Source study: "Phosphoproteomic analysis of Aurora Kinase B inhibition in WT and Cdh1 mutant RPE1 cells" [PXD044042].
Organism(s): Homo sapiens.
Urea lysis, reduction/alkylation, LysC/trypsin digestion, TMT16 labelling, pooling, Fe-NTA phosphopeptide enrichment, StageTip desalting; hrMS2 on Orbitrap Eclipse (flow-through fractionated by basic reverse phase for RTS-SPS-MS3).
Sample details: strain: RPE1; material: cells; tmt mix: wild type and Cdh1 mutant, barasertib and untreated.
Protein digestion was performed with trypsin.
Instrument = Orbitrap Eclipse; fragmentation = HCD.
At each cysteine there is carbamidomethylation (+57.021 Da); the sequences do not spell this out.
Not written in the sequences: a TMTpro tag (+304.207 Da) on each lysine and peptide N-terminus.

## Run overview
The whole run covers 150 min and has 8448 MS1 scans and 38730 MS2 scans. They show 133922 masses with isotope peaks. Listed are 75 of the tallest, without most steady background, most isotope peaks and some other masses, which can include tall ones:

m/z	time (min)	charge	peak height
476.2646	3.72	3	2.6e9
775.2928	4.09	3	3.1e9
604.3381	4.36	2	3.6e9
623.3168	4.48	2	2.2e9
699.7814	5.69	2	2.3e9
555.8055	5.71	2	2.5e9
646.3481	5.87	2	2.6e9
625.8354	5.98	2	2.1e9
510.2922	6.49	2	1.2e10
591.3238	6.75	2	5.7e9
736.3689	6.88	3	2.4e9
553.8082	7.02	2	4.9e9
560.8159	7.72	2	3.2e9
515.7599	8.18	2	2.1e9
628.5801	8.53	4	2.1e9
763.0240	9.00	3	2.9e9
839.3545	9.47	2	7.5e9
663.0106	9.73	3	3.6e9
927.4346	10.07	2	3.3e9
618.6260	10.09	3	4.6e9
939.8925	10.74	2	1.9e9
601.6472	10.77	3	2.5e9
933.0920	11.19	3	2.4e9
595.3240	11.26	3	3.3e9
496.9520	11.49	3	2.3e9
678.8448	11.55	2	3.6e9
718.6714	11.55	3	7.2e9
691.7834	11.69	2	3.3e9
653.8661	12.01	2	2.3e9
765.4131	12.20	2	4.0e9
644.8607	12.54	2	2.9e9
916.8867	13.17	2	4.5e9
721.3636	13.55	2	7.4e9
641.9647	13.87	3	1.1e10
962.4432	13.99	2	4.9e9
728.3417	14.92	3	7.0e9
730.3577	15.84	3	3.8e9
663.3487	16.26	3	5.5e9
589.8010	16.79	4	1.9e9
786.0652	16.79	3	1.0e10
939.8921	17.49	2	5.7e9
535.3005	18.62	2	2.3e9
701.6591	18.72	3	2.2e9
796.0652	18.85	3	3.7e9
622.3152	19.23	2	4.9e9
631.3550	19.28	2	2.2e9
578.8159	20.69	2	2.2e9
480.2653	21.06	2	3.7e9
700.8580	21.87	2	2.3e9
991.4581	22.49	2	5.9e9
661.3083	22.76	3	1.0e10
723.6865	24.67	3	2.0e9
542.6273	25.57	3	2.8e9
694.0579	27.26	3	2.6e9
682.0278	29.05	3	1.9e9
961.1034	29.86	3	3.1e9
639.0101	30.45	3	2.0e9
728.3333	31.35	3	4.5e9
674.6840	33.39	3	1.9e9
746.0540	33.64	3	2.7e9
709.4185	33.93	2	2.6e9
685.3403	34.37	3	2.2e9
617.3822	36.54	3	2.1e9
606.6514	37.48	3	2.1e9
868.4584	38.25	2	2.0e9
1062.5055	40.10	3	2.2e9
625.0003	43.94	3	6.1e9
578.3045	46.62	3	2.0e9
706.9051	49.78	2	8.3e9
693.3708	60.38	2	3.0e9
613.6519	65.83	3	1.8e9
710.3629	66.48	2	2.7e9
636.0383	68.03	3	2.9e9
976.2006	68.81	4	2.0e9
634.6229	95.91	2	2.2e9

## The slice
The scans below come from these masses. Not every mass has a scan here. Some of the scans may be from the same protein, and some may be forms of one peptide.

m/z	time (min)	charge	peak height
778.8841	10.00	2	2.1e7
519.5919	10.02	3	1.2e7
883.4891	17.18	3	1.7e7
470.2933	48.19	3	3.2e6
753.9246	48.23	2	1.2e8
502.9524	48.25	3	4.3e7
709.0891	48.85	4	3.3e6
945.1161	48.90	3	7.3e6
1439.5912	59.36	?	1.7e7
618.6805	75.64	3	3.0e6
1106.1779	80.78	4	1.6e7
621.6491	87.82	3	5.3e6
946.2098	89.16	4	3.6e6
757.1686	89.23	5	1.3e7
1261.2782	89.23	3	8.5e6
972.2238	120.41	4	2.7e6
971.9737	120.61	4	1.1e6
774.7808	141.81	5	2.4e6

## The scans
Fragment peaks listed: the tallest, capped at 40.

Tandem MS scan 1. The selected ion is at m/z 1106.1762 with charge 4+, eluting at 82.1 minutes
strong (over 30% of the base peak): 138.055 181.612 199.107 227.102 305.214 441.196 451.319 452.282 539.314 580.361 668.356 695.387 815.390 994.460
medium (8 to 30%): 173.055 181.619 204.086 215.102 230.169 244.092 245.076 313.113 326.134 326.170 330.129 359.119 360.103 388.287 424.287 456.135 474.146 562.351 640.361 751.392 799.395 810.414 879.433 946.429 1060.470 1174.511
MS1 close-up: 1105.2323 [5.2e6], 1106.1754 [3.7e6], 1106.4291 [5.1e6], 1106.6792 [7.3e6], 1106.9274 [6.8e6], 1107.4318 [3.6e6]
Hits: not identified

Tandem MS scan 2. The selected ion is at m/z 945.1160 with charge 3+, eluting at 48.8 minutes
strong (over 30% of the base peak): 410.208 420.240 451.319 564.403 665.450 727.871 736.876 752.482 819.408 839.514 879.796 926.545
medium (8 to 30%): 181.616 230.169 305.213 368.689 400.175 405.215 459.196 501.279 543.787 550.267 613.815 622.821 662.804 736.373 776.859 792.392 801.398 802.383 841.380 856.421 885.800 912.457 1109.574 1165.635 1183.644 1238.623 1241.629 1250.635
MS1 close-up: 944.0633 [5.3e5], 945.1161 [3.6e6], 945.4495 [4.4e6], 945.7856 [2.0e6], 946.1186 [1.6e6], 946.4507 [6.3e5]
Hits:
* DCRT(ph)PLGAS(ph)LDEQSSSTLK, 99%
Protein: Protein ITPRID2 (ITPRID2, P28290)
Matched peaks: tag ion at 305.213, b3 2+ at 368.689, b4-H3PO4 2+ at 410.208, b1 at 420.240, y1 at 451.319, b4 2+ at 459.196, b7-H3PO4 2+ at 543.787, y2 at 564.403, b9-H3PO4 2+ at 662.804, y3 at 665.450, b3 at 736.373, y4 at 752.482, b11-H3PO4 2+ at 776.859, b4-H3PO4 at 819.408, y5 at 839.514, b12-H3PO4 2+ at 841.380, precursor-H3PO4 3+ at 912.457, y6 at 926.545, y8-H2O at 1165.635, y8 at 1183.644

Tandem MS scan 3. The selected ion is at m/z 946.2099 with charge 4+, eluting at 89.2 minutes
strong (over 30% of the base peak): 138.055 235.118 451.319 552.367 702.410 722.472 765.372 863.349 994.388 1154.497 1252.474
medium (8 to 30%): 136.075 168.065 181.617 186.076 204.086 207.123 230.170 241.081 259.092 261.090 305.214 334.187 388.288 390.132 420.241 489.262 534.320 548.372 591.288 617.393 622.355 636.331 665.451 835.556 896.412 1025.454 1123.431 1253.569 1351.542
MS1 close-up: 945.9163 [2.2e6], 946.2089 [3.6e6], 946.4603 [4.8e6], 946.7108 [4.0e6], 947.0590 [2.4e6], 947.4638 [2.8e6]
Hits:
* DS(ph)FEMEEVQSTEGEAPHVPATYQLGLTK, 90%
Protein: Protein ITPRID2 (ITPRID2, P28290)
Matched peaks: imm Y at 136.075, internal-PH-CO at 207.123, internal-PH at 235.118, internal-EE-H2O at 241.081, internal-EE at 259.092, internal-EM at 261.090, tag ion at 305.214, internal-PHV at 334.187, internal-EME at 390.132, b1 at 420.241, y1 at 451.319, b2-H3PO4 at 489.262, y2 at 552.367, b3-H3PO4 at 636.331, y3 at 665.451, y4 at 722.472, b4-H3PO4 at 765.372, y5 at 835.556, b4 at 863.349, b5-H3PO4 at 896.412, b5 at 994.388, b6-H3PO4 at 1025.454, b6 at 1123.431, b7-H3PO4 at 1154.497, b7 at 1252.474, b8-H3PO4 at 1253.569, b8 at 1351.542

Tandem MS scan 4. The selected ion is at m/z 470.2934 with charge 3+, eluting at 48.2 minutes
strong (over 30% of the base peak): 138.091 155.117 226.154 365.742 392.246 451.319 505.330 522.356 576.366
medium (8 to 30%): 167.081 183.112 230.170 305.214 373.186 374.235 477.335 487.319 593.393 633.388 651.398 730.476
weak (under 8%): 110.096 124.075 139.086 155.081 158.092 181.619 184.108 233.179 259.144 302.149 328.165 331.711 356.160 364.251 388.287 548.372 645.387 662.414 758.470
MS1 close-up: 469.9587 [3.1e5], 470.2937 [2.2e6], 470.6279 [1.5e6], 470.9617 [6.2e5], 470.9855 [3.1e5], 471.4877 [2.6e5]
Hits: no reliable match

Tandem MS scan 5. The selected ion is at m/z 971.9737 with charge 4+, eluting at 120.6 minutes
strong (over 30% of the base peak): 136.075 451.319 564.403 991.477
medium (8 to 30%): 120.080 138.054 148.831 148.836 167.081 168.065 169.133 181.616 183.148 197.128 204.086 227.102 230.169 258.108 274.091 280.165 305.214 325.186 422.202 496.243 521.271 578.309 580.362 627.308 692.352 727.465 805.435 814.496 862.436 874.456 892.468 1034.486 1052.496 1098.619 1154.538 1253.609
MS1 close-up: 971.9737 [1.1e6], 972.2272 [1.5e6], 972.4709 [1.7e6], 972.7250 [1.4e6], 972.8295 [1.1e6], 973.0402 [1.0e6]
Hits:
* SADNLSCPS(ph)PLNVMEPVTELM(ox)QEQSYLK, 50%
* SADNLSCPS(ph)PLNVM(ox)EPVTELMQEQSYLK, 35%
The site of the modification is ambiguous.
Protein: Protein ITPRID2 (ITPRID2, P28290)
Matched peaks (best match): imm Y at 136.075, internal-PV-CO at 169.133, internal-PV at 197.128, internal-EP at 227.102, internal-QE at 258.108, tag ion at 305.214, internal-PLN at 325.186, y1 at 451.319, y2 at 564.403, b3 at 578.309, b4 at 692.352, y3 at 727.465, b5 at 805.435, y4 at 814.496, b6-H2O at 874.456, b6 at 892.468, b7-H2O at 1034.486, b7 at 1052.496

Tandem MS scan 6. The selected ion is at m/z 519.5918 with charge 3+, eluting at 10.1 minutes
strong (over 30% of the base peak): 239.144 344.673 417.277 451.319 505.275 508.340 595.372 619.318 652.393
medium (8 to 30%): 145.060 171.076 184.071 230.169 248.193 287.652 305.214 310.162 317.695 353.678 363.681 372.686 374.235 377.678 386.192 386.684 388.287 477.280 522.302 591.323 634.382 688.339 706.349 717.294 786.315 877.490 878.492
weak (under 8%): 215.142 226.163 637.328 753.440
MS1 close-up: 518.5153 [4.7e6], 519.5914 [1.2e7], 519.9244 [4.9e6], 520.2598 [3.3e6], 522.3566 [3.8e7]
Hits:
* S(ph)MNSTGSGK, 99%
Protein: Protein ITPRID2 (ITPRID2, P28290)
Matched peaks: internal-GS at 145.060, y1 2+ at 226.163, tag ion at 305.214, y4-H2O 2+ at 317.695, y1 at 451.319, b2-H3PO4 at 505.275, y2 at 508.340, y3 at 595.372, b3-H3PO4 at 619.318, y4-H2O at 634.382, y4 at 652.393, b4-H3PO4 at 706.349, b3 at 717.294, y5 at 753.440, b4-H2O at 786.315

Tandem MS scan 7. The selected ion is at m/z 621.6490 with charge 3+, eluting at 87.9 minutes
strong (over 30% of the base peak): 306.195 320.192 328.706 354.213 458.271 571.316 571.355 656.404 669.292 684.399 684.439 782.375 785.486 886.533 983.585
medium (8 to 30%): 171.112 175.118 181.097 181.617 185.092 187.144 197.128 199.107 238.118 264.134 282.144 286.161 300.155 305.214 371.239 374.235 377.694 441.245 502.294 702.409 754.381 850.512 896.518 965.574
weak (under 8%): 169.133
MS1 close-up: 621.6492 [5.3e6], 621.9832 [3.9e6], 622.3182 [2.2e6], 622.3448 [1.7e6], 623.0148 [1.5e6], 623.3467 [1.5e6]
Hits:
* S(ph)QS(ph)LPTTLLSPVR, 99%
Protein: Protein ITPRID2 (ITPRID2, P28290)
Matched peaks: internal-PV-CO at 169.133, internal-PT-CO at 171.112, y1 at 175.118, internal-PT-H2O at 181.097, internal-SP at 185.092, internal-PV at 197.128, internal-PT at 199.107, internal-PTT-H2O at 282.144, internal-PTT at 300.155, tag ion at 305.214, y3-NH3 at 354.213, y3 at 371.239, y4-NH3 at 441.245, y4 at 458.271, b2-H3PO4 at 502.294, y5 at 571.355, b3-H3PO4 at 669.292, y6 at 684.439, b4-H3PO4 at 782.375, y7 at 785.486, y8 at 886.533, y9-H2O at 965.574, y9 at 983.585

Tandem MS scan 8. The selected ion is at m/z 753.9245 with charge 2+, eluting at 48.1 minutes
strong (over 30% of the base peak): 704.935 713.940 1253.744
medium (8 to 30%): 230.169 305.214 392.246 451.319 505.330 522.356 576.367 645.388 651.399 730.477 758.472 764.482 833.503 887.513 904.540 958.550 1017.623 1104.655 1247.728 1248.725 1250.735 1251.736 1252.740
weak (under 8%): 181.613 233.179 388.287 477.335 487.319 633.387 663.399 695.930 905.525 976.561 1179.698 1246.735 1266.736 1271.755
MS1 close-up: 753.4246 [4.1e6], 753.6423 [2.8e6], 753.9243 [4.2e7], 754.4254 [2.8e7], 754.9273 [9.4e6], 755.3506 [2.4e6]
Hits:
* SLAS(ph)IEAK, 99%
Protein: Protein ITPRID2 (ITPRID2, P28290)
Matched peaks: tag ion at 305.214, b1 at 392.246, y1 at 451.319, a2 at 477.335, b2-H2O at 487.319, b2 at 505.330, y2 at 522.356, b3 at 576.367, y3-H2O at 633.387, b4-H3PO4 at 645.388, y3 at 651.399, precursor-H3PO4 2+ at 704.935, b5-H3PO4 at 758.472, y4 at 764.482, y5-H3PO4 at 833.503, b6-H3PO4 at 887.513, y6-H3PO4 at 904.540, b7-H3PO4 at 958.550, y7-H3PO4 at 1017.623

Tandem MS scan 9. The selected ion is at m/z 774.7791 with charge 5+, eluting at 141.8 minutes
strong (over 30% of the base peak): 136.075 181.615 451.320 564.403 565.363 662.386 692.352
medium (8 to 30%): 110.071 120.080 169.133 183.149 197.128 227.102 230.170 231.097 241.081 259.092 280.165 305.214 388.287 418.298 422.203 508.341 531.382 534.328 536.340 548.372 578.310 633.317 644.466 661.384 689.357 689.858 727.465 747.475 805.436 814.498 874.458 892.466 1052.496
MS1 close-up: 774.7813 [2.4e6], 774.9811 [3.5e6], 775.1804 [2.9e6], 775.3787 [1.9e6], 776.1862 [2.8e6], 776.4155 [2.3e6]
Hits:
* SADNLSCPS(ph)PLNVMEPVTELMQEQSYLK isolated at M+1, 80%
Protein: Protein ITPRID2 (ITPRID2, P28290), if the peptide is right
Matched peaks: imm Y at 136.075, internal-PV-CO at 169.133, internal-PV at 197.128, internal-EP at 227.102, internal-TE at 231.097, tag ion at 305.214, y1 at 451.320, y2 at 564.403, b3 at 578.310, b4 at 692.352, y3 at 727.465, b5 at 805.436, y4 at 814.498, b6-H2O at 874.458, b6 at 892.466, b7 at 1052.496

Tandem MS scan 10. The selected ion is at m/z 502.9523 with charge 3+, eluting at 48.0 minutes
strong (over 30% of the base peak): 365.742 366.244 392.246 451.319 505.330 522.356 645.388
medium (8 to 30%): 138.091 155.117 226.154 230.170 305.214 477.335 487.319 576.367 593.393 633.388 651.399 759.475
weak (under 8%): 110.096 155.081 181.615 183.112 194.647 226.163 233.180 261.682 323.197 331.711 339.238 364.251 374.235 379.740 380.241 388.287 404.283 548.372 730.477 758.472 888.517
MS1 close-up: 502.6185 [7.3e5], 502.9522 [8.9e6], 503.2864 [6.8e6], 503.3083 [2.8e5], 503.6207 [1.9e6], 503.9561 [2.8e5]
The same neutral mass as scan 8, at another charge and at about the same time. The peaks in common include that scan's b1, b2, b3, y1, y2 and y3.
Hits:
* SLAS(ph)IEAK, 99%
Protein: Protein ITPRID2 (ITPRID2, P28290)
Matched peaks: y1 2+ at 226.163, y2 2+ at 261.682, tag ion at 305.214, a1 at 364.251, y4-NH3 2+ at 374.235, b1 at 392.246, y1 at 451.319, a2 at 477.335, b2-H2O at 487.319, b2 at 505.330, y2 at 522.356, a3 at 548.372, b3 at 576.367, y3-H2O at 633.388, b4-H3PO4 at 645.388, y3 at 651.399, b5-H3PO4 at 758.472

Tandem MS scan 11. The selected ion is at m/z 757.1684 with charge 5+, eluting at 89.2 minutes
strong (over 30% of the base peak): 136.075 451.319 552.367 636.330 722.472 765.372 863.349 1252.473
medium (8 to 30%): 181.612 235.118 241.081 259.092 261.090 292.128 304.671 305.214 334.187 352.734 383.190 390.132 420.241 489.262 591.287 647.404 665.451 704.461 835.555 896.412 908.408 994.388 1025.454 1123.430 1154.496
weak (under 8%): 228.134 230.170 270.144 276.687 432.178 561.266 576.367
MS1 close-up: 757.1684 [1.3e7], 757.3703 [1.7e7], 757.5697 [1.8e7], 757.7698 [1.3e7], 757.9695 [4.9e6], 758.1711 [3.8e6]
The same neutral mass as scan 3, in a different charge state and at about the same time. Recurring here: that scan's b5, b6, b7, y1, y2, y3, y4 and y5.
Hits:
* DS(ph)FEMEEVQSTEGEAPHVPATYQLGLTK, 90%
Protein: Protein ITPRID2 (ITPRID2, P28290)
Matched peaks: imm Y at 136.075, internal-VQ at 228.134, internal-PH at 235.118, internal-EE-H2O at 241.081, internal-EE at 259.092, internal-EM at 261.090, internal-PAT at 270.144, y2 2+ at 276.687, internal-YQ at 292.128, tag ion at 305.214, internal-PHV at 334.187, y4-H2O 2+ at 352.734, internal-EME at 390.132, b1 at 420.241, y1 at 451.319, b2-H3PO4 at 489.262, y2 at 552.367, internal-PATYQ at 561.266, b3-H3PO4 at 636.330, y3 at 665.451, y4-H2O at 704.461, y4 at 722.472, b4-H3PO4 at 765.372, y5 at 835.555, b4 at 863.349, b5-H3PO4 at 896.412, b5 at 994.388, b6-H3PO4 at 1025.454, b6 at 1123.430, b7-H3PO4 at 1154.496, b7 at 1252.473

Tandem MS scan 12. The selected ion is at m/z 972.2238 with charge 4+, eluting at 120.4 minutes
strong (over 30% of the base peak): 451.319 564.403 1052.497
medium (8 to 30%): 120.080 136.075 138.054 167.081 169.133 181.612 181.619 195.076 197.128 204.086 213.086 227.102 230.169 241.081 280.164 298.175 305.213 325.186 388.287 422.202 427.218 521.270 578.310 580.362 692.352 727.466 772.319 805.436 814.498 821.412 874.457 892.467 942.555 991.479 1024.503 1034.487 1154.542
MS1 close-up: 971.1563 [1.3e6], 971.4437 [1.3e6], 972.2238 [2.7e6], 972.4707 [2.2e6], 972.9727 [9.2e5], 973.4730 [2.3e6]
Hits:
* SADNLSCPS(ph)PLNVMEPVTELM(ox)QEQSYLK isolated at M+1, 55%
* SADNLSCPS(ph)PLNVM(ox)EPVTELMQEQSYLK isolated at M+1, 35%
The site of the modification is ambiguous.
Protein: Protein ITPRID2 (ITPRID2, P28290)
Matched peaks (best match): imm Y at 136.075, internal-PV-CO at 169.133, internal-PV at 197.128, internal-EP at 227.102, internal-PVT-H2O at 280.164, internal-PVT at 298.175, tag ion at 305.213, internal-PLN at 325.186, internal-EPVT at 427.218, y1 at 451.319, y2 at 564.403, b3 at 578.310, b4 at 692.352, y3 at 727.466, b5 at 805.436, y4 at 814.498, b6-H2O at 874.457, b6 at 892.467, y5 at 942.555, a7 at 1024.503, b7-H2O at 1034.487, b7 at 1052.497

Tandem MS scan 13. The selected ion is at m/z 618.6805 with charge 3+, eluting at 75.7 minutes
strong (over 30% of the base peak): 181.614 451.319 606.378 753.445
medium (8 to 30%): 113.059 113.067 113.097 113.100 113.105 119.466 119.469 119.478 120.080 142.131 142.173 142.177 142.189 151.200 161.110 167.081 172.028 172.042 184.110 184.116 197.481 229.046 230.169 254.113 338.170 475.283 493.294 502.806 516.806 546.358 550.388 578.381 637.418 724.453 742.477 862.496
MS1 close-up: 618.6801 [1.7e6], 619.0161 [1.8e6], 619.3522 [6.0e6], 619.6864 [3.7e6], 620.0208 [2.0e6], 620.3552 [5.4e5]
Hits:
* STIFIS(ph)PSSVK, 99%
Protein: Protein ITPRID2 (ITPRID2, P28290)
Matched peaks: imm F at 120.080, y1 at 451.319, b2-H2O at 475.283, b2 at 493.294, y2 at 550.388, a3 at 578.381, b3 at 606.378, y3 at 637.418, y4 at 724.453, b4 at 753.445

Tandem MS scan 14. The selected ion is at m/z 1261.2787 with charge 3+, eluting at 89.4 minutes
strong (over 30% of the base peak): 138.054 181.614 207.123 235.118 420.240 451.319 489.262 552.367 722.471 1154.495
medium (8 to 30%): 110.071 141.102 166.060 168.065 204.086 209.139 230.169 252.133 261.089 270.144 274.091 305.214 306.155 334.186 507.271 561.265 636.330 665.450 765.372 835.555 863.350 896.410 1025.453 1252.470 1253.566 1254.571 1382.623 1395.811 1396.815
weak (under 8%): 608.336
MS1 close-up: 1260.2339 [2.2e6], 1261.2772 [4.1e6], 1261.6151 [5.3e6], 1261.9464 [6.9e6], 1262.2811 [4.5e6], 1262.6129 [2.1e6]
Same neutral mass as scan 3, at another charge and at about the same time. The peaks in common include scan 3's b1, b4, b7, y1, y2, y3, y4 and y5.
Hits:
* DS(ph)FEMEEVQSTEGEAPHVPATYQLGLTK, 99%
Protein: Protein ITPRID2 (ITPRID2, P28290)
Matched peaks: imm H at 110.071, internal-PH-CO at 207.123, internal-PH at 235.118, internal-PAT-H2O at 252.133, internal-EM at 261.089, internal-PAT at 270.144, tag ion at 305.214, internal-APH at 306.155, internal-PHV at 334.186, b1 at 420.240, y1 at 451.319, b2-H3PO4 at 489.262, y2 at 552.367, internal-PATYQ at 561.265, b3-H3PO4 at 636.330, y3 at 665.450, y4 at 722.471, b4-H3PO4 at 765.372, y5 at 835.555, b4 at 863.350, b5-H3PO4 at 896.410, b6-H3PO4 at 1025.453, b7-H3PO4 at 1154.495, b7 at 1252.470, b8-H3PO4 at 1253.566, b8-H3PO4 isotope at 1254.571, y10 at 1395.811, y10 isotope at 1396.815

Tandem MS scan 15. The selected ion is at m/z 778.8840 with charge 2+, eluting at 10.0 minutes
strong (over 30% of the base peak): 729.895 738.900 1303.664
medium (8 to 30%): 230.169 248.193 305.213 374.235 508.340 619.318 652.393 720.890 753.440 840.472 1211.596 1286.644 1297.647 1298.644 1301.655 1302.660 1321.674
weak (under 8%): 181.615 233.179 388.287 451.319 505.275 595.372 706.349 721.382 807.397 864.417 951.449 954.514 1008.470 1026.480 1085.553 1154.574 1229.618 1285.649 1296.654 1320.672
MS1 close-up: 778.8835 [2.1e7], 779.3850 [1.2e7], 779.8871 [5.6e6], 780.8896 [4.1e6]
The same neutral mass as scan 6, at another charge and at about the same time. Recurring here: that scan's y1, y2, y3, y4 and y5.
Hits:
* S(ph)MNSTGSGK, 99%
Protein: Protein ITPRID2 (ITPRID2, P28290)
Matched peaks: tag ion at 305.213, y1 at 451.319, b2-H3PO4 at 505.275, y2 at 508.340, y3 at 595.372, b3-H3PO4 at 619.318, y4 at 652.393, b4-H3PO4 at 706.349, precursor-H3PO4 2+ at 729.895, y5 at 753.440, b5-H3PO4 at 807.397, y6 at 840.472, b6-H3PO4 at 864.417, b7-H3PO4 at 951.449, y7 at 954.514, b8-H3PO4 at 1008.470, y8 at 1085.553

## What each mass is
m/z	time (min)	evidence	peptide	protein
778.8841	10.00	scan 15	S(ph)MNSTGSGK	ITPRID2
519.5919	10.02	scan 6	S(ph)MNSTGSGK	ITPRID2
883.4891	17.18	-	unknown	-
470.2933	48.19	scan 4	unknown	-
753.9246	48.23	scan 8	SLAS(ph)IEAK	ITPRID2
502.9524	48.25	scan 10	SLAS(ph)IEAK	ITPRID2
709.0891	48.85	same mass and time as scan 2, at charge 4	DCRT(ph)PLGAS(ph)LDEQSSSTLK	ITPRID2
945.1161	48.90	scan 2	DCRT(ph)PLGAS(ph)LDEQSSSTLK	ITPRID2
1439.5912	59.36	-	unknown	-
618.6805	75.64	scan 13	STIFIS(ph)PSSVK	ITPRID2
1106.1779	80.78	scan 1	unknown	-
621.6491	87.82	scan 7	S(ph)QS(ph)LPTTLLSPVR	ITPRID2
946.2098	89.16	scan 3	DS(ph)FEMEEVQSTEGEAPHVPATYQLGLTK	ITPRID2
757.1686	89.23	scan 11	DS(ph)FEMEEVQSTEGEAPHVPATYQLGLTK	ITPRID2
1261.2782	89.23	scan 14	DS(ph)FEMEEVQSTEGEAPHVPATYQLGLTK	ITPRID2
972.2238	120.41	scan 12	SADNLSCPS(ph)PLNVMEPVTELM(ox)QEQSYLK isolated at M+1 (site uncertain)	ITPRID2
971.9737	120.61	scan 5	SADNLSCPS(ph)PLNVMEPVTELM(ox)QEQSYLK (site uncertain)	ITPRID2
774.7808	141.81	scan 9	SADNLSCPS(ph)PLNVMEPVTELMQEQSYLK isolated at M+1 (uncertain)	ITPRID2, if the peptide is right

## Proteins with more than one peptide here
- Scans 2, 3, 5, 6, 7, 8, 10, 11, 12, 13, 14 and 15: 7 peptides of Protein ITPRID2 (ITPRID2, P28290). These scans cover residues 84-102, 153-161, 465-492, 665-672, 737-749, 798-808 and 1055-1082 of its 1259 residues. Scan 9 may belong here too.